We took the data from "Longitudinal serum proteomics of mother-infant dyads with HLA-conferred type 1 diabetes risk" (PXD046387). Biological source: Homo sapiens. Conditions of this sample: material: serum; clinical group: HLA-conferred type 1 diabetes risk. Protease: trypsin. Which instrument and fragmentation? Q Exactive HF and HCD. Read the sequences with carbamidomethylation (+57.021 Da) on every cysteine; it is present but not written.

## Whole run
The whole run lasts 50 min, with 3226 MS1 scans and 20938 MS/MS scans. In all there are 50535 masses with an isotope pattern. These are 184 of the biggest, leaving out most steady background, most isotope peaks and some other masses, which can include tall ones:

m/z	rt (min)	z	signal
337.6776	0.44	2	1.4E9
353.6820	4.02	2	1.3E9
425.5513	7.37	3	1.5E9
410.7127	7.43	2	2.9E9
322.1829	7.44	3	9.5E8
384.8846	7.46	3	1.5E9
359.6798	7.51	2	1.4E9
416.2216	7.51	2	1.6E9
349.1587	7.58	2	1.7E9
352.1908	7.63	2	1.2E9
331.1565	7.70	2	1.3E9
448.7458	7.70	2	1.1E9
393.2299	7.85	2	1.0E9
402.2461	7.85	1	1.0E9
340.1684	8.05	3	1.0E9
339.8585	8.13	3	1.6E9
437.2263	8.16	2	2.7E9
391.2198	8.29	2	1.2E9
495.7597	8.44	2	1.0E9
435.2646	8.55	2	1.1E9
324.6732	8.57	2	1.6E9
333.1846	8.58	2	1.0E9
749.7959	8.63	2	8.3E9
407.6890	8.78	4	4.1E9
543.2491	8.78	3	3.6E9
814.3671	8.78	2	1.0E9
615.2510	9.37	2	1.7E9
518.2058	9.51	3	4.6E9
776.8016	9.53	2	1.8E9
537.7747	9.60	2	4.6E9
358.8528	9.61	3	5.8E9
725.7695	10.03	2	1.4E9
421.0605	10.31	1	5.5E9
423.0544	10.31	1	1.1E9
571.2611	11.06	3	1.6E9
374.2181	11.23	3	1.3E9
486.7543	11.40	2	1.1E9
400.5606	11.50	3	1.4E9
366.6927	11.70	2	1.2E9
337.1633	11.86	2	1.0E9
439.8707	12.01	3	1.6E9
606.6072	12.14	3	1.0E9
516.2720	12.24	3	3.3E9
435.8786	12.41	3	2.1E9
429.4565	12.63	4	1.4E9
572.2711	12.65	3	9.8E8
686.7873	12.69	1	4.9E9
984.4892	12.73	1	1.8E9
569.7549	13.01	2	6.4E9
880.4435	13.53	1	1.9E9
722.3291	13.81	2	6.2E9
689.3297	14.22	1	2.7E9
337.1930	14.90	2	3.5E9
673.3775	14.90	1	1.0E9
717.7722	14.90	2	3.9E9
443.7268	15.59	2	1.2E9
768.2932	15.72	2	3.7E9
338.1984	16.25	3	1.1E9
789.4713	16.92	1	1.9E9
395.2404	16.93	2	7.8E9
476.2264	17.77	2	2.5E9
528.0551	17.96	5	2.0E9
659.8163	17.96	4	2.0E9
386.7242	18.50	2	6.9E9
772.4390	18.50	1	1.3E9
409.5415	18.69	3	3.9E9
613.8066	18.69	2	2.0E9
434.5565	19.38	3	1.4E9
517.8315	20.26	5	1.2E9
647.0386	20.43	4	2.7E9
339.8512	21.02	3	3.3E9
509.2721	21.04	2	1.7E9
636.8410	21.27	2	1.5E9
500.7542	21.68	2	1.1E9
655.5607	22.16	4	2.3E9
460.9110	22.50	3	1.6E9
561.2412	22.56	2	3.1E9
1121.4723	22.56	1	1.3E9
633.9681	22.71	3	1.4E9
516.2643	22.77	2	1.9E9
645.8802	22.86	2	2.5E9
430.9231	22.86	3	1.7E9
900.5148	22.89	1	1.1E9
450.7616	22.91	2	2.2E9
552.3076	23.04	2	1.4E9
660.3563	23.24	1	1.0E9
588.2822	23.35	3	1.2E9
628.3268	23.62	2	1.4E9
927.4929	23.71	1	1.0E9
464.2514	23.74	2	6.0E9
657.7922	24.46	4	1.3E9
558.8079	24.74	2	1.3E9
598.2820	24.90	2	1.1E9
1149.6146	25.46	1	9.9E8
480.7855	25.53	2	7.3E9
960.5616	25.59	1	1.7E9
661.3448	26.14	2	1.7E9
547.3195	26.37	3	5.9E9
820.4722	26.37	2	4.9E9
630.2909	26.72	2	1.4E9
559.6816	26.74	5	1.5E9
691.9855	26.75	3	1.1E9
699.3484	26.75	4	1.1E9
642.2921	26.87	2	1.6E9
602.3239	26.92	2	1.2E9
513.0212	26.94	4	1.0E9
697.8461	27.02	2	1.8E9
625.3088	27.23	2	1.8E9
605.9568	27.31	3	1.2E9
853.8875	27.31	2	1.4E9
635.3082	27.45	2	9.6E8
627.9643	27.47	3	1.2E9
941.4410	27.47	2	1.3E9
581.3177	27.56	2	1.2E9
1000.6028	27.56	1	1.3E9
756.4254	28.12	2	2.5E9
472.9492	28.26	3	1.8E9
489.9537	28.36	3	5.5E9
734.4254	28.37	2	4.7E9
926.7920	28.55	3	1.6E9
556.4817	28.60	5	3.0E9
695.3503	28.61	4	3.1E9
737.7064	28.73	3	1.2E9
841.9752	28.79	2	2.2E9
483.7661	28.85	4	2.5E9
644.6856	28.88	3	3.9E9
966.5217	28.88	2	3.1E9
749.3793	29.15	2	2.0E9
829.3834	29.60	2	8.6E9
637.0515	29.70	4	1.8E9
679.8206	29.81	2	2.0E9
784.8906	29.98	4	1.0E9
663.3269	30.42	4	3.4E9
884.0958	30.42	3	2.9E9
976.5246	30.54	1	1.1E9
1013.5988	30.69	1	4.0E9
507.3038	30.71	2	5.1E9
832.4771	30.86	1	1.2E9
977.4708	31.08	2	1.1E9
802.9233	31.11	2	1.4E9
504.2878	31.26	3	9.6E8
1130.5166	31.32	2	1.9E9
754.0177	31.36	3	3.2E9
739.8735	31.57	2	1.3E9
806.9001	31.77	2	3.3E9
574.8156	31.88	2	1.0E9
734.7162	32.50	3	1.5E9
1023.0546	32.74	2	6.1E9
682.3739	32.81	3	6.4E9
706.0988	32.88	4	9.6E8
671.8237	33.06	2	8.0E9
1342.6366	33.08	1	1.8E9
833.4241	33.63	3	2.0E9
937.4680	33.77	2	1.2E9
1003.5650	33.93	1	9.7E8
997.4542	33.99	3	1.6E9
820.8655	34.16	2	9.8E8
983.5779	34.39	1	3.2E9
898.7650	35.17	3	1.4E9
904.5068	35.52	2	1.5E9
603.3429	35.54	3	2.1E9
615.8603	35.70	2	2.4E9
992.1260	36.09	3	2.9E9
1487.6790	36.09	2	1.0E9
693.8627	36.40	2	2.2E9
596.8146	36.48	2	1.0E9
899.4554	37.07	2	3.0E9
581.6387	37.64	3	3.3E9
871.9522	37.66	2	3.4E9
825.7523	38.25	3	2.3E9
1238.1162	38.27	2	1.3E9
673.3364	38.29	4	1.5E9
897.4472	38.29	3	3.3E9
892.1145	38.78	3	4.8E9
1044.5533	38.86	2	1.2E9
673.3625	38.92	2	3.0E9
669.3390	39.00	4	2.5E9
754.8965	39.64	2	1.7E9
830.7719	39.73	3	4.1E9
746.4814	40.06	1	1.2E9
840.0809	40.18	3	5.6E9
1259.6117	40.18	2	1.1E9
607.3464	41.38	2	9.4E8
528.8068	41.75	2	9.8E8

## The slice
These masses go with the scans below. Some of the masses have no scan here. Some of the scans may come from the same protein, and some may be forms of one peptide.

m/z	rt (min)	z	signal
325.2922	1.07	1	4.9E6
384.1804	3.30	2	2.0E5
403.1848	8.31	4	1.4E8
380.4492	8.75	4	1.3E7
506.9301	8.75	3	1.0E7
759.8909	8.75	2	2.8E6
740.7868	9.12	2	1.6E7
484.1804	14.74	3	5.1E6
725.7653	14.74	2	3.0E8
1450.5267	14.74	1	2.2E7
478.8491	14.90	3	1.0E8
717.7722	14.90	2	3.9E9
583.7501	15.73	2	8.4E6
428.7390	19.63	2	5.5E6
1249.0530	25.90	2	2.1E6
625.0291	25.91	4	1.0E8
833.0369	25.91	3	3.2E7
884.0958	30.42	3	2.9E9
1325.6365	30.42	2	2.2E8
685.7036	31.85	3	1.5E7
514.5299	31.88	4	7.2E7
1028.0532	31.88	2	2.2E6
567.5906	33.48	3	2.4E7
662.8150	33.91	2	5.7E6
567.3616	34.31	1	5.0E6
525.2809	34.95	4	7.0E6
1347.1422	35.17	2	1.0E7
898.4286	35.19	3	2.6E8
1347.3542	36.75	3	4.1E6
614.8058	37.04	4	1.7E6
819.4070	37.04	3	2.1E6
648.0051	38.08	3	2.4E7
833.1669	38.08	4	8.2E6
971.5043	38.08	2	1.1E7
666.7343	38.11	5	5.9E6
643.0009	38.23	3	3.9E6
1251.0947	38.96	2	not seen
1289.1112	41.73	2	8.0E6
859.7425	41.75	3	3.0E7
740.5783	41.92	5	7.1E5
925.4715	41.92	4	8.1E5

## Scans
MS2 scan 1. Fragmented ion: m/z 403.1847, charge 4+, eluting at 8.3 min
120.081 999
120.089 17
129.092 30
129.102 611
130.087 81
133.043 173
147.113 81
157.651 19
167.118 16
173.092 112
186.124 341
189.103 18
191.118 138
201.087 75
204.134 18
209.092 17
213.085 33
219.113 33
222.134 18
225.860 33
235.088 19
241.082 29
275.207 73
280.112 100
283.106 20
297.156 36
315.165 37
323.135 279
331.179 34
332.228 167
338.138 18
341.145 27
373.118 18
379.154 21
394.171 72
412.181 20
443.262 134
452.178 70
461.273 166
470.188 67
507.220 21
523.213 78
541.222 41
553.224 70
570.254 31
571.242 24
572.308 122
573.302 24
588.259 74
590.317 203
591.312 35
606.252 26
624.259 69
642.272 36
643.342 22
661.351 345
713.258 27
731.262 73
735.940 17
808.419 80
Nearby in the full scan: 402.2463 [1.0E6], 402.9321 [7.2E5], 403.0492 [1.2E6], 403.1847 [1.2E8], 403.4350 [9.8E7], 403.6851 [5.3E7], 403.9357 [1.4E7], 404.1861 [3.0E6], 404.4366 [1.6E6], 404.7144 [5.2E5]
Peak assignments:
147.113,y1 +K
275.207,y2 +K
332.228,y3 +G
461.273,y4 +E
590.317,y5 +E
661.351,y6 +A
331.179,y6^2
808.419,y7 +F
412.181,b4
541.222,b5 +E
642.272,b6 +T
129.102,y1-H2O
130.087,y1-NH3
443.262,y4-H2O
222.134,y4-H2O^2
572.308,y5-H2O
643.342,y6-H2O
394.171,b4-H2O
523.213,b5-H2O
624.259,b6-H2O
173.092,internal AE-CO
186.124,internal GK
191.118,internal FA-CO
201.087,internal AE
219.113,internal FA
297.156,internal EGK-H2O
315.165,internal EGK
341.145,internal D[-18.0106]DK
470.188,internal D[-18.0106]DKE
120.081,imm F
133.043,imm C(cam)
Proposed sequence: AD[-18.0106]DKETCFAEEGKK (40%) / ADD[-18.0106]KETCFAEEGKK (40%) / ADDKE[-18.0106]TCFAEEGKK (5%)
Positional isomers that this scan does not fully resolve.

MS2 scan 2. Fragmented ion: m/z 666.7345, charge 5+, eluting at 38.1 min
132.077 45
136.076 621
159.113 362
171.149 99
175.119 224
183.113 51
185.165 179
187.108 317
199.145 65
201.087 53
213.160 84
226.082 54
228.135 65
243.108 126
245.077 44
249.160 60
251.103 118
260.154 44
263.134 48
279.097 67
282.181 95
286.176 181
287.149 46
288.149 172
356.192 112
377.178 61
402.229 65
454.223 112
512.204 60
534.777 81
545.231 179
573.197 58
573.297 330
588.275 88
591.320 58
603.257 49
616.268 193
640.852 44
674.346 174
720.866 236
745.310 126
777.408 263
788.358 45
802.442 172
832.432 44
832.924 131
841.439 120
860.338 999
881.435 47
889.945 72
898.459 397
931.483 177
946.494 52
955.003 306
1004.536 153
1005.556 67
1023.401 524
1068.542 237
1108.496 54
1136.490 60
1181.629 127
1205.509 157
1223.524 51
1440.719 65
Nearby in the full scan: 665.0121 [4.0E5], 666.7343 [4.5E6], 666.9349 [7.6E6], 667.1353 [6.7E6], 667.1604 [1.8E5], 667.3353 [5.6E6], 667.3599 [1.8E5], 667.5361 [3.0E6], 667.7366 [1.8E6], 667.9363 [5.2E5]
Peak assignments:
175.119,y1 +R
377.178,y3 +SD
573.297,y5 +PV
287.149,y5^2
674.346,y6 +T
802.442,y7 +K
931.483,y8 +E
1068.542,y9 +H
534.777,y9^2
1181.629,y10 +L
591.320,y10^2
640.852,y11^2 +V
1440.719,y12 +C
720.866,y12^2
777.408,y13^2 +L
841.439,y14^2 +Q
898.459,y15^2 +N
955.003,y16^2 +L
1004.536,y17^2 +V
288.149,b2 +RM
545.231,b4 +PC
616.268,b5 +A
745.310,b6 +E
860.338,b7 +D
1023.401,b8 +Y
512.204,b8^2
1136.490,b9 +L
1223.524,b10 +S
832.432,y14-H2O^2
832.924,y14-NH3^2
889.945,y15-NH3^2
946.494,y16-NH3^2
1205.509,b10-H2O
603.257,b10-H2O^2
260.154,a2
588.275,a5
1108.496,a9
159.113,internal SV-CO
171.149,internal VV-CO
185.165,internal VL-CO
187.108,internal SV
199.145,internal VV
201.087,internal AE
213.160,internal VL
228.135,internal LN
243.108,internal NQ
245.077,internal ED
251.103,internal DY-CO
279.097,internal DY
286.176,internal SVV
356.192,internal LNQ
573.197,internal PCAED
136.076,imm Y
Proposed sequence: RMPCAEDYLSVVLNQLCVLHEKTPVSDR (99%)

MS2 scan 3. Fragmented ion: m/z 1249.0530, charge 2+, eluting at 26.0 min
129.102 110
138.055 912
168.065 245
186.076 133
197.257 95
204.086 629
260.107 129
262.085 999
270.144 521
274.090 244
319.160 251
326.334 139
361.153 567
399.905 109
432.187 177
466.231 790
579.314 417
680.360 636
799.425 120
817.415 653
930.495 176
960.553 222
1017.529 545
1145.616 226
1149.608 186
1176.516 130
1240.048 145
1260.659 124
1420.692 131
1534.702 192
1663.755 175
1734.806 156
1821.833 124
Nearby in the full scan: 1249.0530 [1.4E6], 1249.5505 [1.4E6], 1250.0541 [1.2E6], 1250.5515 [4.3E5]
Peak assignments:
319.160,y3 +GDK
466.231,y4 +F
579.314,y5 +L
680.360,y6 +T
817.415,y7 +H
930.495,y8 +L
1017.529,y9 +S
1145.616,y10 +K
1260.659,y11 +D
1420.692,y12 +C
1534.702,y13 +N
1663.755,y14 +E
1734.806,y15 +A
1821.833,y16 +S
262.085,b2 +TC
361.153,b3 +V
432.187,b4 +A
129.102,y1-H2O
799.425,y7-H2O
1240.048,parent-H2O^2
260.107,internal CV
Proposed sequence: TCVADESAENCDKSLHTLFGDK (99%)

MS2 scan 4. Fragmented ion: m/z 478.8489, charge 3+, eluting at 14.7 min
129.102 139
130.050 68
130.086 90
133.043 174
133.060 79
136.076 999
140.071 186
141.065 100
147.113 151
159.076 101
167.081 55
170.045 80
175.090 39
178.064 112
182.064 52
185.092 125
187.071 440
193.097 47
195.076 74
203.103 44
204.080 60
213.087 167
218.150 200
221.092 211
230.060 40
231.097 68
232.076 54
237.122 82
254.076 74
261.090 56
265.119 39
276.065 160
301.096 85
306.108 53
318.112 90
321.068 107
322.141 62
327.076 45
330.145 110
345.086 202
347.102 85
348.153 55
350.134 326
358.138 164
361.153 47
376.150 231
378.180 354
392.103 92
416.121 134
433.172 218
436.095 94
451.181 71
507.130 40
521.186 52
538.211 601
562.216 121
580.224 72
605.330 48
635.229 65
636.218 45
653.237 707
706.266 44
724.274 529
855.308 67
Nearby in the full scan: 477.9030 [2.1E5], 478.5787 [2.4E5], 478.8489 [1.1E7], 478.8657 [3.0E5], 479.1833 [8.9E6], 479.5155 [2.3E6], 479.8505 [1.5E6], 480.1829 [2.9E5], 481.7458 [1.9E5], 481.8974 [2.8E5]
Peak assignments:
147.113,y1 +K
218.150,y2 +A
378.180,y3 +C
538.211,y4 +C
653.237,y5 +D
724.274,y6 +A
855.308,y7 +M
231.097,b2 +ET
451.181,b4 +YG
580.224,b5 +E
129.102,y1-H2O
130.086,y1-NH3
361.153,y3-NH3
635.229,y5-H2O
706.266,y6-H2O
213.087,b2-H2O
376.150,b3-H2O
433.172,b4-H2O
562.216,b5-H2O
203.103,a2
159.076,internal GE-CO
187.071,internal GE
193.097,internal YG-CO
204.080,internal CA-CO
221.092,internal YG
232.076,internal CA
237.122,internal TY-CO
261.090,internal EM
265.119,internal TY
276.065,internal DC
318.112,internal GEM
321.068,internal CC
322.141,internal TYG
347.102,internal ADC
350.134,internal YGE
392.103,internal CCA
436.095,internal DCC
507.130,internal ADCC
133.043,imm C(cam)
136.076,imm Y
Proposed sequence: ETYGEMADCCAK (99%)

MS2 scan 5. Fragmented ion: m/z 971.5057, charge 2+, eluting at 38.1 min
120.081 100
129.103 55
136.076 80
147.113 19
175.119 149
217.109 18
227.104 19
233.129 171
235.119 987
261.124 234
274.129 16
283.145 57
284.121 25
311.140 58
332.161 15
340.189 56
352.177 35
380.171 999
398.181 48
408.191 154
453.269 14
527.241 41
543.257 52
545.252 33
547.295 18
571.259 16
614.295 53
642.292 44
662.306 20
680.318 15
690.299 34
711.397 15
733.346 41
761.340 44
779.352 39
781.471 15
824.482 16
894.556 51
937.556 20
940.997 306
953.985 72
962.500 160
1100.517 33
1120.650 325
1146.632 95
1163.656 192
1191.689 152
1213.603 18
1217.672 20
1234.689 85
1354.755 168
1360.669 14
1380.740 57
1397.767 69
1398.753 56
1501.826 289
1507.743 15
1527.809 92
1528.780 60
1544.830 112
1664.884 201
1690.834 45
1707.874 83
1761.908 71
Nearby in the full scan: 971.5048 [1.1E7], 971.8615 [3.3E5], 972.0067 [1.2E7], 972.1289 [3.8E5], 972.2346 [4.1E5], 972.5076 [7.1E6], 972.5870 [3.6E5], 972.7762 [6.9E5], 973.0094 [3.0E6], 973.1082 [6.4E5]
Peak assignments:
175.119,y1 +R
711.397,y5
824.482,y6 +L
937.556,y7 +L
1163.656,y9 +PE
1234.689,y10 +A
1397.767,y11 +Y
1544.830,y12 +F
1707.874,y13 +Y
235.119,b2 +HP
398.181,b3 +Y
545.252,b4 +F
779.352,b6 +YA
547.295,y4-NH3
1146.632,y9-NH3
1217.672,y10-NH3
1380.740,y11-NH3
1527.809,y12-NH3
1690.834,y13-NH3
217.109,b2-H2O
380.171,b3-H2O
527.241,b4-H2O
690.299,b5-H2O
761.340,b6-H2O
1100.517,b9-H2O
1213.603,b10-H2O
1360.669,b11-H2O
1507.743,b12-H2O
962.500,parent-H2O^2
227.104,internal PE
233.129,internal PY-CO
261.124,internal PY
283.145,internal YF-CO
311.140,internal YF
332.161,internal YAP
340.189,internal PEL
408.191,internal PYF
453.269,internal PELL
571.259,internal PYFY
642.292,internal PYFYA
120.081,imm F
136.076,imm Y
Proposed sequence: HPYFYAPELLFFAK[+43.0058]R (85%)

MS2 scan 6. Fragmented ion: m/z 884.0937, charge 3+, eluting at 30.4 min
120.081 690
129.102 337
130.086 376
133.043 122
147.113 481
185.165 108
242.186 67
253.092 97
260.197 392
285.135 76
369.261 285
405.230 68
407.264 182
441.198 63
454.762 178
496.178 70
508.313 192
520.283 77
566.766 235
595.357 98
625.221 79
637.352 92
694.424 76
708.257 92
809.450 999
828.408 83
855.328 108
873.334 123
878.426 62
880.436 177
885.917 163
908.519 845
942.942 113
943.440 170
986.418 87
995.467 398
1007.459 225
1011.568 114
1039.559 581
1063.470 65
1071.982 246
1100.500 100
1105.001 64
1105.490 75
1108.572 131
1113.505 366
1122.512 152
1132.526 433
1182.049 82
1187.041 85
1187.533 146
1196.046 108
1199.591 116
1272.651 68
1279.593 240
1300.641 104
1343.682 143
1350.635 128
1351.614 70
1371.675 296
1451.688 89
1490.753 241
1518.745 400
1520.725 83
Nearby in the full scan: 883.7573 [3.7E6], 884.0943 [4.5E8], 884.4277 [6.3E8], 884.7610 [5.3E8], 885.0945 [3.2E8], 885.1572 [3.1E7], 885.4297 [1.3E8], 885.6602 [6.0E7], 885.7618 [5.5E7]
Peak assignments:
147.113,y1 +K
260.197,y2 +L
407.264,y3 +F
508.313,y4 +T
637.352,y5 +E
880.436,y7 +NE
995.467,y8 +D
1132.526,y9 +H
566.766,y9^2
1279.593,y10 +F
1350.635,y11 +A
1451.688,y12 +T
369.261,b3 +LVR
595.357,b5 +PE
694.424,b6 +V
809.450,b7 +D
405.230,b7^2
908.519,b8 +V
454.762,b8^2
1039.559,b9 +M
520.283,b9^2
1199.591,b10 +C
1300.641,b11 +T
1371.675,b12 +A
1518.745,b13 +F
828.408,b14^2 +H
885.917,b15^2 +D
942.942,b16^2 +N
1007.459,b17^2 +E
1071.982,b18^2 +E
1122.512,b19^2 +T
1196.046,b20^2 +F
129.102,y1-H2O
130.086,y1-NH3
242.186,y2-H2O
1063.470,b18-NH3^2
1113.505,b19-H2O^2
1187.041,b20-H2O^2
1187.533,b20-NH3^2
185.165,a2
1011.568,a9
1272.651,a11
1343.682,a12
1490.753,a13
253.092,internal HD
285.135,internal FH
441.198,internal PEVD
496.178,internal HDNE
120.081,imm F
133.043,imm C(cam)
943.440,b16^2 isotope
Proposed sequence: LVRPEVDVMCTAFHDNEETFLK (99%)

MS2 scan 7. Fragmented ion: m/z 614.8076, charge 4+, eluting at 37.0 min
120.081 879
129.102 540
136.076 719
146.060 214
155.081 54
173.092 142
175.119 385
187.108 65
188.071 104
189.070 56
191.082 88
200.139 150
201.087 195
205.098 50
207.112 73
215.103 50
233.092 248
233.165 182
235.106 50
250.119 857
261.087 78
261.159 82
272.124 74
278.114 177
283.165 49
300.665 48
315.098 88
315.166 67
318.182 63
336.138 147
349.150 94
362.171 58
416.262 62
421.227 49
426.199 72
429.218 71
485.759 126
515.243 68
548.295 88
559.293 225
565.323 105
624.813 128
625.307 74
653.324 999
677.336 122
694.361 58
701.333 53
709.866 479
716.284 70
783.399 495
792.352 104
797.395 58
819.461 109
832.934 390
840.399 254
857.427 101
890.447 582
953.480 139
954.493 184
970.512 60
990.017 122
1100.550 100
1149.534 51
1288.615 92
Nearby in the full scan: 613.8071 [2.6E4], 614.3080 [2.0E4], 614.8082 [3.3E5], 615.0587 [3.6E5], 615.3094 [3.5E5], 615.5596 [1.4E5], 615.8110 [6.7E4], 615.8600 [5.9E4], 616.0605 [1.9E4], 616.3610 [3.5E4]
Peak assignments:
175.119,y1 +R
565.323,y4 +YAR
283.165,y4^2
694.361,y5 +E
857.427,y6 +Y
429.218,y6^2
970.512,y7 +L
485.759,y7^2
559.293,y8^2 +F
624.813,y9^2 +M
653.324,y10^2 +G
709.866,y11^2 +L
783.399,y12^2 +F
832.934,y13^2 +V
890.447,y14^2 +D
954.493,y15^2 +K
990.017,y16^2 +A
278.114,b2 +NY
349.150,b3 +A
792.352,b7
548.295,y4-NH3
840.399,y6-NH3
953.480,y7-NH3
1100.550,y8-NH3
1288.615,y10-NH3
261.087,b2-NH3
250.119,a2
173.092,internal AE-CO
187.108,internal DV-CO
189.070,internal GM
200.139,internal AK
201.087,internal AE
207.112,internal YA-CO
215.103,internal DV
233.165,internal FL-CO
235.106,internal YA
261.159,internal FL
272.124,internal AEA
315.166,internal AKD
318.182,internal FLG
336.138,internal GMF
362.171,internal DVF
120.081,imm F
136.076,imm Y
Proposed sequence: NYAEAKDVFLGMFLYEYARR (99%)

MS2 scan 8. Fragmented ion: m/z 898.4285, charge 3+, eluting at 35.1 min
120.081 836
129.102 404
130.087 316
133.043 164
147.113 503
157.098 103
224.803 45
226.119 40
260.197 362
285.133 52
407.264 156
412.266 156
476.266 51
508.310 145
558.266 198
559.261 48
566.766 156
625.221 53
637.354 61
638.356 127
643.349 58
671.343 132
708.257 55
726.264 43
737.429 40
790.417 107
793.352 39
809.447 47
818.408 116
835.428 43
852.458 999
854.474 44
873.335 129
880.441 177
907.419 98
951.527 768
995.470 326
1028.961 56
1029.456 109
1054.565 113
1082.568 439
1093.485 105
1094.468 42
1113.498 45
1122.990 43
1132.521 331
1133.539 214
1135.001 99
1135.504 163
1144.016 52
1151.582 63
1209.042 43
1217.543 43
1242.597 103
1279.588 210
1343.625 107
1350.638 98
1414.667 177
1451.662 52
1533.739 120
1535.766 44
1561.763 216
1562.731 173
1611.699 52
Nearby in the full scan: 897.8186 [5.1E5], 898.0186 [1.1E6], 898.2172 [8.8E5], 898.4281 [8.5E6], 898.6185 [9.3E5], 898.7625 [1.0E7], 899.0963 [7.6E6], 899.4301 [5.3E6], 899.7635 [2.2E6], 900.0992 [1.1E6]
Against scan 6, this peptide measures about 43.00 Da heavier. Shared peaks include that scan's y5, y7, y8, y9, y9^2, y10, y11 and y12. Moved by the same mass: scan 6's b3 to 412.266, b5 to 638.356, b6 to 737.429, b7 to 852.458, b8 to 951.527.
Peak assignments:
147.113,y1 +K
260.197,y2 +L
407.264,y3 +F
508.310,y4 +T
637.354,y5 +E
880.441,y7 +NE
995.470,y8 +D
1132.521,y9 +H
566.766,y9^2
1279.588,y10 +F
1350.638,y11 +A
1451.662,y12 +T
1611.699,y13 +C
157.098,b1 +[+43.0058]-L
412.266,b3 +VR
638.356,b5 +PE
737.429,b6 +V
852.458,b7 +D
951.527,b8 +V
476.266,b8^2
1082.568,b9 +M
1242.597,b10 +C
1343.625,b11 +T
1414.667,b12 +A
1561.763,b13 +F
907.419,b15^2 +HD
1028.961,b17^2 +NE
1093.485,b18^2 +E
1144.016,b19^2 +T
1217.543,b20^2 +F
130.087,y1-NH3
835.428,b7-NH3
1135.001,b19-H2O^2
1135.504,b19-NH3^2
1209.042,b20-NH3^2
129.102,a1
1054.565,a9
285.133,internal FH
120.081,imm F
133.043,imm C(cam)
1029.456,b17^2 isotope
Proposed sequence: [+43.0058]-LVRPEVDVMCTAFHDNEETFLK (85%)

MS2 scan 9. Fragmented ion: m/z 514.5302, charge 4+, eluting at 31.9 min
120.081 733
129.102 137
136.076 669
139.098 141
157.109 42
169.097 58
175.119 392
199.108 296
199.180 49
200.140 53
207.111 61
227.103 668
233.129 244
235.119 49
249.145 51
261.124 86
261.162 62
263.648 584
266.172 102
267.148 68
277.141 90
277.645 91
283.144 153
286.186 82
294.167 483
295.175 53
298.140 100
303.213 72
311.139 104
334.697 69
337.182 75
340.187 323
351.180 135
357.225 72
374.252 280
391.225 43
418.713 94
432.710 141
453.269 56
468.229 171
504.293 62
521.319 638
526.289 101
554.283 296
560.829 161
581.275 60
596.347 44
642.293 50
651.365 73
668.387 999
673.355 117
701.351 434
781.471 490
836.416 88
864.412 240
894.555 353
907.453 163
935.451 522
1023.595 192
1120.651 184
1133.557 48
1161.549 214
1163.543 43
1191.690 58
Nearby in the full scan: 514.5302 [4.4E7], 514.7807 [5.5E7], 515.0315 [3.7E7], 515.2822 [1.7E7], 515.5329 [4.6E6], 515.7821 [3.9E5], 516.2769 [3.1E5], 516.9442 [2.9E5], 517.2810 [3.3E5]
Peak assignments:
175.119,y1 +R
303.213,y2 +K
374.252,y3 +A
521.319,y4 +F
261.162,y4^2
668.387,y5 +F
334.697,y5^2
781.471,y6 +L
894.555,y7 +L
1023.595,y8 +E
1120.651,y9 +P
560.829,y9^2
1191.690,y10 +A
596.347,y10^2
294.167,b2 +RH
554.283,b4 +PY
277.645,b4^2
701.351,b5 +F
351.180,b5^2
864.412,b6 +Y
432.710,b6^2
935.451,b7 +A
468.229,b7^2
1161.549,b9 +PE
581.275,b9^2
157.109,y1-H2O
286.186,y2-NH3
357.225,y3-NH3
504.293,y4-NH3
651.365,y5-NH3
277.141,b2-NH3
266.172,a2
526.289,a4
673.355,a5
836.416,a6
907.453,a7
1133.557,a9
169.097,internal AP
199.108,internal PE-CO
200.140,internal AK
227.103,internal PE
233.129,internal PY-CO
235.119,internal HP
261.124,internal PY
283.144,internal YF-CO
298.140,internal APE
311.139,internal YF
340.187,internal PEL
453.269,internal PELL
642.293,internal PYFYA
120.081,imm F
136.076,imm Y
Proposed sequence: RHPYFYAPELLFFAKR (99%)

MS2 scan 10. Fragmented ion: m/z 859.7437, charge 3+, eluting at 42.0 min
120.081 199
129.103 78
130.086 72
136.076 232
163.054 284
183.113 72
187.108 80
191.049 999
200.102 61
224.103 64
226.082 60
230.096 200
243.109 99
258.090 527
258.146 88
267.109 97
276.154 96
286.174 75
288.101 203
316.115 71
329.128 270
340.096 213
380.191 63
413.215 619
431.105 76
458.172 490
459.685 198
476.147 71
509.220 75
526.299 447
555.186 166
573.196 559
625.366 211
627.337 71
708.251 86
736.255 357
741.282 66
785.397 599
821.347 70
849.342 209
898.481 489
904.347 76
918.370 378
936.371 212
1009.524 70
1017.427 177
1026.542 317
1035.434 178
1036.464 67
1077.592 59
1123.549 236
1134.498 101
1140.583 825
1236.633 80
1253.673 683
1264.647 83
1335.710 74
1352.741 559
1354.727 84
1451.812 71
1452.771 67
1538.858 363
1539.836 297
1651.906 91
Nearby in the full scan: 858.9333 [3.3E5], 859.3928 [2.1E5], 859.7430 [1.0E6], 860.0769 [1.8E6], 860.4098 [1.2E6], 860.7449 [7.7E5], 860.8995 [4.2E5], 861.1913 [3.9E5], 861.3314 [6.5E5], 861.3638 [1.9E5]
Peak assignments:
276.154,y2 +EK
413.215,y3 +H
526.299,y4 +L
625.366,y5 +V
785.397,y6 +C
898.481,y7 +L
1026.542,y8 +Q
1140.583,y9 +N
1253.673,y10 +L
627.337,y10^2
1352.741,y11 +V
1451.812,y12 +V
1651.906,y14 +LS
191.049,b1 +[+43.0058]-M[+15.9949]
288.101,b2 +P
129.103,y1-H2O
130.086,y1-NH3
258.146,y2-H2O
1009.524,y8-NH3
1123.549,y9-NH3
1236.633,y10-NH3
1335.710,y11-NH3
224.103,b2-CH4SO
163.054,a1
187.108,internal SV
230.096,internal PC-CO
243.109,internal NQ
258.090,internal PC
267.109,internal HE
286.174,internal SVV
316.115,internal AED
329.128,internal PCA
380.191,internal LHE
458.172,internal PCAE
476.147,internal CAED
573.196,internal PCAED
136.076,imm Y
Proposed sequence: [+43.0058]-M[+15.9949]PCAEDYLSVVLNQLCVLHEK (85%)

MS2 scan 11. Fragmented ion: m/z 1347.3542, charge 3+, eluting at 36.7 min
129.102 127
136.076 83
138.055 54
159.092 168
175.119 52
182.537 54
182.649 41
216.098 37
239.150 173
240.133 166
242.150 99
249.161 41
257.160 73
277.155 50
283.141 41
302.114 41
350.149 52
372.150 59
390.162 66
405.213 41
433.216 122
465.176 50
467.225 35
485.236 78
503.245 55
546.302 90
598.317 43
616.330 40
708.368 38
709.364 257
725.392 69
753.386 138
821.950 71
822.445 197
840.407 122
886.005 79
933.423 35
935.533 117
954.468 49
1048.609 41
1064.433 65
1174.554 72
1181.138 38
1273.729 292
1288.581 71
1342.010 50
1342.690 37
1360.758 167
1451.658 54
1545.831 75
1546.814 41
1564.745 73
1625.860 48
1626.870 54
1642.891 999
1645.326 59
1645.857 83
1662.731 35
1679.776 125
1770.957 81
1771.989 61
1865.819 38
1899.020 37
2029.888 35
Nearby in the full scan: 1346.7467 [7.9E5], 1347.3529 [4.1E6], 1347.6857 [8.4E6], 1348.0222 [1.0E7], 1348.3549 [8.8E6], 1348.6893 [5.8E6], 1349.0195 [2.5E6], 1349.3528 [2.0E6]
Peak assignments:
175.119,y1 +R
433.216,y4 +GSN
546.302,y5 +L
709.364,y6 +Y
822.445,y7 +I
935.533,y8 +L
1048.609,y9 +L
1273.729,y11 +PQ
1360.758,y12 +S
1545.831,y14 +GQ
1642.891,y15 +P
821.950,y15^2
1770.957,y16 +K
886.005,y16^2
1899.020,y17 +Q
1181.138,y20^2 +WYL
390.162,b4
503.245,b5 +L
616.330,b6 +L
753.386,b7 +H
840.407,b8 +S
954.468,b9 +N
1174.554,b11 +GY
1288.581,b12 +N
1451.658,b13 +Y
1564.745,b14 +L
1679.776,b15 +D
1865.819,b16 +W
933.423,b16^2
1625.860,y15-NH3
372.150,b4-H2O
485.236,b5-H2O
598.317,b6-H2O
1662.731,b15-NH3
725.392,a7
216.098,internal SQ
242.150,internal LQ
249.161,internal YL-CO
257.160,internal QK
277.155,internal YL
283.141,internal PGQ
302.114,internal DW
350.149,internal WY
405.213,internal YLQ
465.176,internal DWY
467.225,internal PGQSP
136.076,imm Y
159.092,imm W
1626.870,y15-NH3 isotope
Proposed sequence: SSQSLLHSNGYNYLDWYLQKPGQSPQLLIYLGSNR (99%)

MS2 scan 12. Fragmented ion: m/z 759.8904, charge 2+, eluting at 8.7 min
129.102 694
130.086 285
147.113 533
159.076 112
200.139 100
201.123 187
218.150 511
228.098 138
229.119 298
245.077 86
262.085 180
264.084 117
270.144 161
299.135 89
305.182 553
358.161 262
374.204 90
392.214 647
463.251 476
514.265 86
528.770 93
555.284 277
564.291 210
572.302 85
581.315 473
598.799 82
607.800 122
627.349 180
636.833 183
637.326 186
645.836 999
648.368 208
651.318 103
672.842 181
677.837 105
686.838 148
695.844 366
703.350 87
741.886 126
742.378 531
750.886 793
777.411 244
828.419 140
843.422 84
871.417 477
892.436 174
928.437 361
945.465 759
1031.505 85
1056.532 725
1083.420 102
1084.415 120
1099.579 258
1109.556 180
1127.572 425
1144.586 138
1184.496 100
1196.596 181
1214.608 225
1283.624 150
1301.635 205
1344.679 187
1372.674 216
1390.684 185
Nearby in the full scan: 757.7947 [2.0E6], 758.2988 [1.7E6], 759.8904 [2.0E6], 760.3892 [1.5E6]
Peak assignments:
147.113,y1 +K
218.150,y2 +A
305.182,y3 +S
392.214,y4 +S
463.251,y5 +A
648.368,y7 +GK
777.411,y8 +E
892.436,y9 +D
581.315,y11^2 +LR
645.836,y12^2 +E
703.350,y13^2 +D
229.119,b2 +LD
358.161,b3 +E
627.349,b5 +LR
742.378,b6 +D
871.417,b7 +E
928.437,b8 +G
1056.532,b9 +K
528.770,b9^2
1127.572,b10 +A
564.291,b10^2
1214.608,b11 +S
607.800,b11^2
1301.635,b12 +S
651.318,b12^2
1372.674,b13 +A
686.838,b13^2
129.102,y1-H2O
130.086,y1-NH3
200.139,y2-H2O
374.204,y4-H2O
1031.505,y10-NH3
1144.586,y11-NH3
636.833,y12-H2O^2
637.326,y12-NH3^2
1109.556,b10-H2O
555.284,b10-H2O^2
1196.596,b11-H2O
598.799,b11-H2O^2
1283.624,b12-H2O
677.837,b13-H2O^2
201.123,a2
843.422,a7
1099.579,a10
1344.679,a13
750.886,parent-H2O^2
159.076,internal AS
245.077,internal DE
514.265,internal DELR
Proposed sequence: LDELRDEGKASSAK (99%)

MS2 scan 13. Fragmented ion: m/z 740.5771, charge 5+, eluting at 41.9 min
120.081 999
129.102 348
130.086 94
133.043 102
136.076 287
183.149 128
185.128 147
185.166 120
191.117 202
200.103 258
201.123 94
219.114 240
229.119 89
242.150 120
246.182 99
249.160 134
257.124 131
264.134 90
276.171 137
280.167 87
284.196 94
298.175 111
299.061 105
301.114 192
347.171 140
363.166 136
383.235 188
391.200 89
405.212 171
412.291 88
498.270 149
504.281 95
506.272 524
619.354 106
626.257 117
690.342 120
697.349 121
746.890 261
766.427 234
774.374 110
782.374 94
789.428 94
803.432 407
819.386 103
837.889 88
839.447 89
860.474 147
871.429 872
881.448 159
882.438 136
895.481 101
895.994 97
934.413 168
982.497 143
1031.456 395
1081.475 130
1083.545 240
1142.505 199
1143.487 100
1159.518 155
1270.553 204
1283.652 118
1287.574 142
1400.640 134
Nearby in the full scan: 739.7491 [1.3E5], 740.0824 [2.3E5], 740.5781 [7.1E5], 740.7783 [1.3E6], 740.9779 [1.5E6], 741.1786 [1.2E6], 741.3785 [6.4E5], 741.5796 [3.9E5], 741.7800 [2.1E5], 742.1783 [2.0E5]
Peak assignments:
246.182,y2 +VK
383.235,y3 +H
498.270,y4 +D
774.374,y6 +FE
871.429,y7 +P
1031.456,y8 +C
1159.518,y9 +Q
1287.574,y10 +Q
1400.640,y11 +L
782.374,y12^2 +Y
276.171,b2 +FK
391.200,b3 +D
504.281,b4 +L
690.342,b6 +GE
819.386,b7 +E
934.413,b8 +N[+0.9840]
1081.475,b9 +F
697.349,b12^2 +KAL
746.890,b13^2 +V
803.432,b14^2 +L
895.481,b16^2 +IA
129.102,y1-H2O
130.086,y1-NH3
1142.505,y9-NH3
1270.553,y10-NH3
837.889,y13-NH3^2
185.128,internal AL
191.117,internal AF-CO
200.103,internal AQ
201.123,internal DL-CO
219.114,internal AF
229.119,internal DL
242.150,internal LQ
257.124,internal QQ
284.196,internal ALV
347.171,internal FAQ
363.166,internal AQY
405.212,internal QYL
412.291,internal KALV
626.257,internal PFEDH
120.081,imm F
133.043,imm C(cam)
136.076,imm Y
Proposed sequence: FKDLGEEN[+0.9840]FKALVLIAFAQYLQQCPFEDHVK (99%)

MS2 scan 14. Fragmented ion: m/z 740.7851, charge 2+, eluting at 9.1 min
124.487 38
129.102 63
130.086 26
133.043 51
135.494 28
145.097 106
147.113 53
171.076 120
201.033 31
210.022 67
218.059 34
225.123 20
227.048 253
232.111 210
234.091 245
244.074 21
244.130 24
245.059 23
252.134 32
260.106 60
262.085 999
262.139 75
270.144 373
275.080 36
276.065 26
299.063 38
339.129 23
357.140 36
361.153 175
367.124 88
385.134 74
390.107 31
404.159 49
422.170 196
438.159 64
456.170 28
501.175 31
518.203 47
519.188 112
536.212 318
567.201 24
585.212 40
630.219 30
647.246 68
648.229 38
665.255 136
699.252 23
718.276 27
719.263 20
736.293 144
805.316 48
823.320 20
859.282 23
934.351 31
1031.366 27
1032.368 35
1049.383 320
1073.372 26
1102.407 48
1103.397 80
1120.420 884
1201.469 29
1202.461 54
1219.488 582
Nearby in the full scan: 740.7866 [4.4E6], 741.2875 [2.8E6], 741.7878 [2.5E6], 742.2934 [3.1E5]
Peak assignments: none made
Proposed sequence: no peptide assigned

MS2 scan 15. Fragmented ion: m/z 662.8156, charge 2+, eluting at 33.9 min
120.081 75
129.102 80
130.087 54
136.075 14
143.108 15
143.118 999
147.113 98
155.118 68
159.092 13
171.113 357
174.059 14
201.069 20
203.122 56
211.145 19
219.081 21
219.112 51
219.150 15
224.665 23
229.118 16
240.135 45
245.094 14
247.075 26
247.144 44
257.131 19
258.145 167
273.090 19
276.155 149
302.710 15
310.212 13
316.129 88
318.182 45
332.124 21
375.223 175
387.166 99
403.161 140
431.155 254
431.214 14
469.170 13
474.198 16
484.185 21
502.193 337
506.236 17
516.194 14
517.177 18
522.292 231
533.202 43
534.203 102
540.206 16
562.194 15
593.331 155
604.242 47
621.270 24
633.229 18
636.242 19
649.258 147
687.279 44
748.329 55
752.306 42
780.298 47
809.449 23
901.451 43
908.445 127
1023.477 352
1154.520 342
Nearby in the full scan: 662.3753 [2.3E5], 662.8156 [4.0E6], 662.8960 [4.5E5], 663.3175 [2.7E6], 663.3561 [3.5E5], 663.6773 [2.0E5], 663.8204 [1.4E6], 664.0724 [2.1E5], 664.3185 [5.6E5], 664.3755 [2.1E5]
Peak assignments:
147.113,y1 +K
276.155,y2 +E
375.223,y3 +V
522.292,y4 +F
593.331,y5 +A
908.445,y8 +D[-18.0106]FA
1023.477,y9 +D
1154.520,y10 +M
171.113,b2 +AV
129.102,y1-H2O
130.087,y1-NH3
258.145,y2-H2O
143.118,a2
219.081,internal MD-CO
219.112,internal FA
219.150,internal FV-CO
229.118,internal VE
245.094,internal D[-18.0106]F
247.075,internal MD
247.144,internal FV
316.129,internal D[-18.0106]FA
318.182,internal AFV
387.166,internal D[-18.0106]FAA
431.155,internal DD[-18.0106]FA
120.081,imm F
Proposed sequence: AVMDD[-18.0106]FAAFVEK (85%)

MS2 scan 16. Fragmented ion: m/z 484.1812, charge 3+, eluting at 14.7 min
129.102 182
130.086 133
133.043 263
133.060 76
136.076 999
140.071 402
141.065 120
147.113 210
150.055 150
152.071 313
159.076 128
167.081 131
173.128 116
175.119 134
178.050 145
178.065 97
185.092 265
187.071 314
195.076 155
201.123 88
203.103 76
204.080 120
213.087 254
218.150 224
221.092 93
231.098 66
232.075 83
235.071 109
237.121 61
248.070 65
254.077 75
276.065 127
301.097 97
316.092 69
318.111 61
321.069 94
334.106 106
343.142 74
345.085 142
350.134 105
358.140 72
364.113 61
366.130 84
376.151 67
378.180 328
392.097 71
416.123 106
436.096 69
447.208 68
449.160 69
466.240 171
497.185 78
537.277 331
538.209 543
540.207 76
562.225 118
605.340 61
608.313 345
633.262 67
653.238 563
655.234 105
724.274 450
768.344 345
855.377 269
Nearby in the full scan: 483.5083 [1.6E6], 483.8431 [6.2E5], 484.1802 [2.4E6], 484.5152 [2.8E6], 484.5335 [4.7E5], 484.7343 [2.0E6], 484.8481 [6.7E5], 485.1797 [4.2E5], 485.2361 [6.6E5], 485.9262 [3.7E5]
Compared with scan 4, this peptide measures about 16.00 Da heavier. The peaks in common include scan 4's b2, y1, y2, y3, y4, y5 and y6.
Peak assignments:
147.113,y1 +K
218.150,y2 +A
378.180,y3 +C
538.209,y4 +C
653.238,y5 +D
724.274,y6 +A
231.098,b2 +ET
129.102,y1-H2O
130.086,y1-NH3
201.123,y2-NH3
213.087,b2-H2O
376.151,b3-H2O
203.103,a2
334.106,internal GEM[+15.9949]
350.134,internal YGE
436.096,internal DCC
133.043,imm C(cam)
136.076,imm Y
Proposed sequence: ETYGEM[+15.9949]ADCCAK (99%)

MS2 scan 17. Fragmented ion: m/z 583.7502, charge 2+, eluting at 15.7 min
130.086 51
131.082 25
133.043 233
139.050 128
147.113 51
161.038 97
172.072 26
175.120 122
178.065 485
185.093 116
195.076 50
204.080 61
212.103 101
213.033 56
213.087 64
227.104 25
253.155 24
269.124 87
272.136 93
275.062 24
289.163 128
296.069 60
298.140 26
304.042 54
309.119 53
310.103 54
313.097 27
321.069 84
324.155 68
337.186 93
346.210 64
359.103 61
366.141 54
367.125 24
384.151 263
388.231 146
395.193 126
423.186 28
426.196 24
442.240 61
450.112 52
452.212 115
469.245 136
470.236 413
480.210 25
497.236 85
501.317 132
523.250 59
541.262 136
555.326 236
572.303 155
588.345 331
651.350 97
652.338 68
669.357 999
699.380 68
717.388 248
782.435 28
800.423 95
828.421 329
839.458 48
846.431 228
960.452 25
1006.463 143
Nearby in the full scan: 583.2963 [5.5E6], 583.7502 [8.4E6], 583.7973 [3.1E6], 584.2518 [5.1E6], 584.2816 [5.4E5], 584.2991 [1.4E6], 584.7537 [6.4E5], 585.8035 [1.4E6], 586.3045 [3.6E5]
Peak assignments:
175.120,y1 +R
289.163,y2 +N
388.231,y3 +V
501.317,y4 +L
588.345,y5 +S
717.388,y6 +E
846.431,y7 +T[+27.9949]
1006.463,y8 +C
321.069,b2 +CC
450.112,b3 +T[+27.9949]
272.136,y2-NH3
699.380,y6-H2O
828.421,y7-H2O
133.043,a1
Proposed sequence: CCT[+27.9949]ESLVNR (90%)

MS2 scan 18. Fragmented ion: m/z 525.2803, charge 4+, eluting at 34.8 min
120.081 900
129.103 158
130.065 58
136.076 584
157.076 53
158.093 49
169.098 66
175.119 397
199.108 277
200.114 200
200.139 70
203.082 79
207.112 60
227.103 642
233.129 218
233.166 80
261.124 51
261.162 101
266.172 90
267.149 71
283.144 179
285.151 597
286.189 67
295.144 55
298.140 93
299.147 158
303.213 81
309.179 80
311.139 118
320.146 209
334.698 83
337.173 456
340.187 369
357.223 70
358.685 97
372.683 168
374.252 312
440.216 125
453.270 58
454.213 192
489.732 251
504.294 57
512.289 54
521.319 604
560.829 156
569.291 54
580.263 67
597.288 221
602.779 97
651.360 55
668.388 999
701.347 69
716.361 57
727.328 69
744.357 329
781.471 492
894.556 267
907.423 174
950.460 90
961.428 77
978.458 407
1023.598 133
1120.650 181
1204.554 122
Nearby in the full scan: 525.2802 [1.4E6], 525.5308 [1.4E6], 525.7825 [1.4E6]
Against scan 9, this peptide measures about 43.00 Da heavier. The peaks in common include that scan's y4^2, y5, y5^2, y6, y7, y8, y9 and y9^2. Shifted by that mass, divided by the ion's charge: scan 9's b2 to 337.173, b4 to 597.288, b4^2 to 299.147, b5 to 744.357, b5^2 to 372.683.
Peak assignments:
175.119,y1 +R
303.213,y2 +K
374.252,y3 +A
521.319,y4 +F
261.162,y4^2
668.388,y5 +F
334.698,y5^2
781.471,y6 +L
894.556,y7 +L
1023.598,y8 +E
1120.650,y9 +P
560.829,y9^2
200.114,b1 +[+43.0058]-R
337.173,b2 +H
597.288,b4 +PY
299.147,b4^2
744.357,b5 +F
372.683,b5^2
907.423,b6 +Y
454.213,b6^2
978.458,b7 +A
489.732,b7^2
1204.554,b9 +PE
602.779,b9^2
158.093,y1-NH3
286.189,y2-NH3
357.223,y3-NH3
504.294,y4-NH3
651.360,y5-NH3
320.146,b2-NH3
580.263,b4-NH3
727.328,b5-NH3
961.428,b7-NH3
309.179,a2
569.291,a4
716.361,a5
950.460,a7
169.098,internal AP
199.108,internal PE-CO
200.139,internal AK
227.103,internal PE
233.129,internal PY-CO
261.124,internal PY
267.149,internal FF-CO
283.144,internal YF-CO
295.144,internal FF
298.140,internal APE
311.139,internal YF
340.187,internal PEL
453.270,internal PELL
120.081,imm F
136.076,imm Y
Proposed sequence: [+43.0058]-RHPYFYAPELLFFAKR (90%)

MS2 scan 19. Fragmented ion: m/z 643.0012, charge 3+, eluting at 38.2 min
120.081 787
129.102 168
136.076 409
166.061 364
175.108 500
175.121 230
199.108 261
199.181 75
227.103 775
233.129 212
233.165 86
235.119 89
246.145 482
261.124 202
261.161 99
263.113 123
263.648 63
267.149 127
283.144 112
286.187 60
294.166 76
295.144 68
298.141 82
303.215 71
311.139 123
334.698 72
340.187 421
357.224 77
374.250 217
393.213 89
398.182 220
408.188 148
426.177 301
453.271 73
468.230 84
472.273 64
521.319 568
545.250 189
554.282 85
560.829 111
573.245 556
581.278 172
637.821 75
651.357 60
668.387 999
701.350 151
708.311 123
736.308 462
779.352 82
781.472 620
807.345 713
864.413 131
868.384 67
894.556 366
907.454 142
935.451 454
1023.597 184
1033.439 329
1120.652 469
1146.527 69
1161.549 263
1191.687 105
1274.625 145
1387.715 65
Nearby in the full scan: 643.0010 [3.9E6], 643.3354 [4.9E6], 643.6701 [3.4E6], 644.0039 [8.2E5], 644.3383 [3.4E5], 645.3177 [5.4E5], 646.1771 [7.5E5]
Against scan 9, the neutral mass is about 128.11 Da lighter. Shared peaks include scan 9's y5, y5^2, y6, y7, y8, y9, y9^2 and y10. Shifted by that mass: that scan's b2 to 166.061 (b1 here), b4 to 426.177 (b3 here), b5 to 573.245 (b4 here), b6 to 736.308 (b5 here), b7 to 807.345 (b6 here).
Peak assignments:
175.121,y1 +R
303.215,y2 +K
374.250,y3 +A
521.319,y4 +F
261.161,y4^2
668.387,y5 +F
334.698,y5^2
781.472,y6 +L
894.556,y7 +L
1023.597,y8 +E
1120.652,y9 +P
560.829,y9^2
1191.687,y10 +A
166.061,b1 +[+27.9949]-H
263.113,b2 +P
426.177,b3 +Y
573.245,b4 +F
736.308,b5 +Y
807.345,b6 +A
1033.439,b8 +PE
1146.527,b9 +L
286.187,y2-NH3
357.224,y3-NH3
651.357,y5-NH3
235.119,a2
398.182,a3
545.250,a4
708.311,a5
779.352,a6
199.108,internal PE-CO
227.103,internal PE
233.129,internal PY-CO
261.124,internal PY
267.149,internal FF-CO
283.144,internal YF-CO
295.144,internal FF
298.141,internal APE
311.139,internal YF
340.187,internal PEL
453.271,internal PELL
120.081,imm F
136.076,imm Y
Proposed sequence: [+27.9949]-HPYFYAPELLFFAKR (80%)

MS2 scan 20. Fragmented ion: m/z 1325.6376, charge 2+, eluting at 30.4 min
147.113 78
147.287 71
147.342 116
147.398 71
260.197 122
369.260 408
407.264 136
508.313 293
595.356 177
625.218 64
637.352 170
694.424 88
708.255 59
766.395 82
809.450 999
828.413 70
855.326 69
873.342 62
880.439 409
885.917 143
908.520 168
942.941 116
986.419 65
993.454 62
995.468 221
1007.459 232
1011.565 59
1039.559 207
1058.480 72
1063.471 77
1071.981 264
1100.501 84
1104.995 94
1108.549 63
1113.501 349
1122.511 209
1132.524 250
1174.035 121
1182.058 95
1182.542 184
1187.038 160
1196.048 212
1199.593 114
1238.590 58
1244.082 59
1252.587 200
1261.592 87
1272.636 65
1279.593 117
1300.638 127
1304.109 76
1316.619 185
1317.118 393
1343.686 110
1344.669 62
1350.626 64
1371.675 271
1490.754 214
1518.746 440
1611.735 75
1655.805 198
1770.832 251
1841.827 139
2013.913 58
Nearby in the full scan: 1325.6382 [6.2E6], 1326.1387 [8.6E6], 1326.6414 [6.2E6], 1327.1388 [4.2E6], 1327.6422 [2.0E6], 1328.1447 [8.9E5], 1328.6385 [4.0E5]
Same neutral mass as scan 6, at another charge and at about the same time. The peaks in common include scan 6's y3, y4, y5, y7, y8, y9, y10 and y11.
Peak assignments:
147.113,y1 +K
260.197,y2 +L
407.264,y3 +F
508.313,y4 +T
637.352,y5 +E
766.395,y6 +E
880.439,y7 +N
995.468,y8 +D
1132.524,y9 +H
1279.593,y10 +F
1350.626,y11 +A
1841.827,y15
369.260,b3 +LVR
595.356,b5 +PE
694.424,b6 +V
809.450,b7 +D
908.520,b8 +V
1039.559,b9 +M
1199.593,b10 +C
1300.638,b11 +T
1371.675,b12 +A
1518.746,b13 +F
1655.805,b14 +H
828.413,b14^2
1770.832,b15 +D
885.917,b15^2
942.941,b16^2 +N
2013.913,b17 +E
1007.459,b17^2
1071.981,b18^2 +E
1122.511,b19^2 +T
1196.048,b20^2 +F
1252.587,b21^2 +L
1261.592,y10-H2O
1063.471,b18-NH3^2
1113.501,b19-H2O^2
1187.038,b20-H2O^2
1244.082,b21-NH3^2
1011.565,a9
1272.636,a11
1343.686,a12
1490.754,a13
1316.619,parent-H2O^2
1317.118,parent-NH3^2
Proposed sequence: LVRPEVDVMCTAFHDNEETFLK (99%)

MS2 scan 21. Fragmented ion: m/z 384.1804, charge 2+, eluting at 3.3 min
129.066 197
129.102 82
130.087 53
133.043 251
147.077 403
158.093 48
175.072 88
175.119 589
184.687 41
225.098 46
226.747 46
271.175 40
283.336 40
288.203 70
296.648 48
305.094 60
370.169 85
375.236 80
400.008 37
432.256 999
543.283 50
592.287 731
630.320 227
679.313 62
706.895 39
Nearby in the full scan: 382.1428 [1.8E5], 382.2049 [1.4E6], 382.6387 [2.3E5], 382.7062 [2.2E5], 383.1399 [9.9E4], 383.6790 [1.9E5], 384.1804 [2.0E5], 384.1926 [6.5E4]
Peak assignments:
175.119,y1 +R
288.203,y2 +L
375.236,y3 +S
432.256,y4 +G
592.287,y5 +C
296.648,y5^2
679.313,y6 +S
175.072,b2 +SS
158.093,y1-NH3
271.175,y2-NH3
147.077,a2
305.094,internal SCG
133.043,imm C(cam)
Proposed sequence: SSCGSLR isolated at M+1 (99%)

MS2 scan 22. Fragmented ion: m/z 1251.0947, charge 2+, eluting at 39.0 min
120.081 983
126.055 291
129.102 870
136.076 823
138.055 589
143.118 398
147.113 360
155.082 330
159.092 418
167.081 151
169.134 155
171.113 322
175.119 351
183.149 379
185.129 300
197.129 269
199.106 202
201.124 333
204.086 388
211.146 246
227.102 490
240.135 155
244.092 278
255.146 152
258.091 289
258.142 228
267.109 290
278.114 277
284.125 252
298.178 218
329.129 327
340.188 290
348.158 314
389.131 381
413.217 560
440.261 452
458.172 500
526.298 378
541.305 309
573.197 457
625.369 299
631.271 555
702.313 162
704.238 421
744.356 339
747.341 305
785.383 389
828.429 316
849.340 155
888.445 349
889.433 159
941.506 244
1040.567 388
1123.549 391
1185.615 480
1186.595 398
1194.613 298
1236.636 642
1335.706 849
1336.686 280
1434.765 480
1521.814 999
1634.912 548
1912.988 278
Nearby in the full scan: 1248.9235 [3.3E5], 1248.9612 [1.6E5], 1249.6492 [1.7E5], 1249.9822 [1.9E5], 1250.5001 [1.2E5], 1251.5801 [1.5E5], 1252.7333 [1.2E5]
Against scan 10, this peptide measures about 76.03 Da lighter. Shared peaks include scan 10's y3, y4, y5 and y6.
Peak assignments:
147.113,y1 +K
413.217,y3 +HE
526.298,y4 +L
625.369,y5 +V
785.383,y6 +C
1123.549,y9 +N[-17.0265]QL
1236.636,y10 +L
1335.706,y11 +V
1434.765,y12 +V
1521.814,y13 +S
1634.912,y14 +L
1912.988,y16 +DY
389.131,b3 +MPC
704.238,b6 +AED
129.102,y1-H2O
258.142,y2-H2O
329.129,internal PCA
458.172,internal PCAE
573.197,internal PCAED
136.076,imm Y
Proposed sequence: MPCAEDYLSVVLN[-17.0265]QLCVLHEK (55%) / MPCAEDYLSVVLNQ[-17.0265]LCVLHEK (20%)
Positional isomers that this scan does not fully resolve.

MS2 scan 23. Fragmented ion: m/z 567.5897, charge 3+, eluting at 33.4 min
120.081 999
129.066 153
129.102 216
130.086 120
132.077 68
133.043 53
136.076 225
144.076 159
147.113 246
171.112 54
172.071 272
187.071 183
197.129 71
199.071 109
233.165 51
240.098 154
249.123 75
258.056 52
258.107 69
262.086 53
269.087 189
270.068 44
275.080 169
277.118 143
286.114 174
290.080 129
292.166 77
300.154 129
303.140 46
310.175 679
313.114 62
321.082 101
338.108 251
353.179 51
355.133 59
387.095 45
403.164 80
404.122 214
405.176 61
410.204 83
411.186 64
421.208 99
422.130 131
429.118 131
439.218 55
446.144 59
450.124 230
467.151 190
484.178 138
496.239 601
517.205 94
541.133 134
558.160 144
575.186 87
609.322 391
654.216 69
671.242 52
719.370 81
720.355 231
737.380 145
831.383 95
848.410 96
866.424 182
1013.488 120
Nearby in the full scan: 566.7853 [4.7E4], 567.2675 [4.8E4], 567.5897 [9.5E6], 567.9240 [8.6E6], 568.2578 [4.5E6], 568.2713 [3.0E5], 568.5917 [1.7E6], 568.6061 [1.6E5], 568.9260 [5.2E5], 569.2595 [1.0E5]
Peak assignments:
147.113,y1 +K
310.175,y2 +Y
439.218,y3 +E
496.239,y4 +G
609.322,y5 +L
737.380,y6 +Q
866.424,y7 +E
1013.488,y8 +F
172.071,b1 +[+43.0058]-Q
286.114,b2 +N
446.144,b3 +C
575.186,b4 +E
129.102,y1-H2O
130.086,y1-NH3
292.166,y2-H2O
421.208,y3-H2O
719.370,y6-H2O
720.355,y6-NH3
848.410,y7-H2O
269.087,b2-NH3
429.118,b3-NH3
558.160,b4-NH3
671.242,b5-NH3
144.076,a1
171.112,internal LG
187.071,internal GE
240.098,internal EQ-H2O
249.123,internal FE-CO
258.107,internal EQ
262.086,internal CE-CO
275.080,internal NC
277.118,internal FE
290.080,internal CE
300.154,internal LGE
403.164,internal CEL
404.122,internal NCE
405.176,internal FEQ
517.205,internal NCEL
120.081,imm F
133.043,imm C(cam)
136.076,imm Y
Proposed sequence: [+43.0058]-QNCELFEQLGEYK (85%)

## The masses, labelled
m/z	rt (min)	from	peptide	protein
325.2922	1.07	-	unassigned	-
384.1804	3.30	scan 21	SSCGSLR isolated at M+1	CPN2
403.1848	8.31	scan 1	AD[-18.0106]DKETCFAEEGKK (site uncertain)	ALB
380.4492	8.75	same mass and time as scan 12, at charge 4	LDELRDEGKASSAK	ALB
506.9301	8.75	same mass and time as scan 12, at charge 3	LDELRDEGKASSAK	ALB
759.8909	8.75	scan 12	LDELRDEGKASSAK	ALB
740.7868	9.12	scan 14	unassigned	-
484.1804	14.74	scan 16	ETYGEM[+15.9949]ADCCAK	ALB
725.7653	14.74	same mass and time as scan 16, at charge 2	ETYGEM[+15.9949]ADCCAK	ALB
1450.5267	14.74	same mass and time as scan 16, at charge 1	ETYGEM[+15.9949]ADCCAK	ALB
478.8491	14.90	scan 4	ETYGEMADCCAK	ALB
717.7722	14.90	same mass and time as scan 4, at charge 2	ETYGEMADCCAK	ALB
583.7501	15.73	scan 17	CCT[+27.9949]ESLVNR	ALB
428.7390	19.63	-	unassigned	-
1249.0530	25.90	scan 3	TCVADESAENCDKSLHTLFGDK	ALB
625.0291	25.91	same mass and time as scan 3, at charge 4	TCVADESAENCDKSLHTLFGDK	ALB
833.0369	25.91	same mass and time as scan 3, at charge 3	TCVADESAENCDKSLHTLFGDK	ALB
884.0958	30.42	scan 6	LVRPEVDVMCTAFHDNEETFLK	ALB
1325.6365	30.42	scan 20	LVRPEVDVMCTAFHDNEETFLK	ALB
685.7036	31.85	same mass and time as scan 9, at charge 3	RHPYFYAPELLFFAKR	ALB
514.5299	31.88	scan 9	RHPYFYAPELLFFAKR	ALB
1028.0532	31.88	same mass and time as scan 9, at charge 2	RHPYFYAPELLFFAKR	ALB
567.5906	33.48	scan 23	[+43.0058]-QNCELFEQLGEYK	ALB
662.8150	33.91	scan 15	AVMDD[-18.0106]FAAFVEK	ALB
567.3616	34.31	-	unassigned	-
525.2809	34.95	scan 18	[+43.0058]-RHPYFYAPELLFFAKR	ALB
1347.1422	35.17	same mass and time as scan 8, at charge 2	[+43.0058]-LVRPEVDVMCTAFHDNEETFLK	ALB
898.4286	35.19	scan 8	[+43.0058]-LVRPEVDVMCTAFHDNEETFLK	ALB
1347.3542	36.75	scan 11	SSQSLLHSNGYNYLDWYLQKPGQSPQLLIYLGSNR	IGKV2D-28
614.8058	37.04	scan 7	NYAEAKDVFLGMFLYEYARR	ALB
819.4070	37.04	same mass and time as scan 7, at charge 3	NYAEAKDVFLGMFLYEYARR	ALB
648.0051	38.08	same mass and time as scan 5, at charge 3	HPYFYAPELLFFAK[+43.0058]R	ALB
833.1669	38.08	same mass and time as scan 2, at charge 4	RMPCAEDYLSVVLNQLCVLHEKTPVSDR	ALB
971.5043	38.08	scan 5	HPYFYAPELLFFAK[+43.0058]R	ALB
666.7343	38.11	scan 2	RMPCAEDYLSVVLNQLCVLHEKTPVSDR	ALB
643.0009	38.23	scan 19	[+27.9949]-HPYFYAPELLFFAKR (uncertain)	ALB, if the peptide is right
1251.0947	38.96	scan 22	MPCAEDYLSVVLN[-17.0265]QLCVLHEK (uncertain)	ALB, if the peptide is right
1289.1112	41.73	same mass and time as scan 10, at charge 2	[+43.0058]-M[+15.9949]PCAEDYLSVVLNQLCVLHEK	ALB
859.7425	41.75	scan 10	[+43.0058]-M[+15.9949]PCAEDYLSVVLNQLCVLHEK	ALB
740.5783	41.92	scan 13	FKDLGEEN[+0.9840]FKALVLIAFAQYLQQCPFEDHVK	ALB
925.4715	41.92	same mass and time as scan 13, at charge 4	FKDLGEEN[+0.9840]FKALVLIAFAQYLQQCPFEDHVK	ALB

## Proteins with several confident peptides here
- Scans 1, 2, 3, 4, 5, 6, 7, 8, 9, 10, 12, 13, 15, 16, 17, 18, 20 and 23: 14 peptides of Albumin (ALB, P02768). These scans cover residues 35-65, 76-97, 106-117, 139-160, 169-184, 206-219, 342-361, 414-426, 469-496, 500-508, 570-581 and 585-598 of its 609 residues. Scans 19 and 22 may belong here too.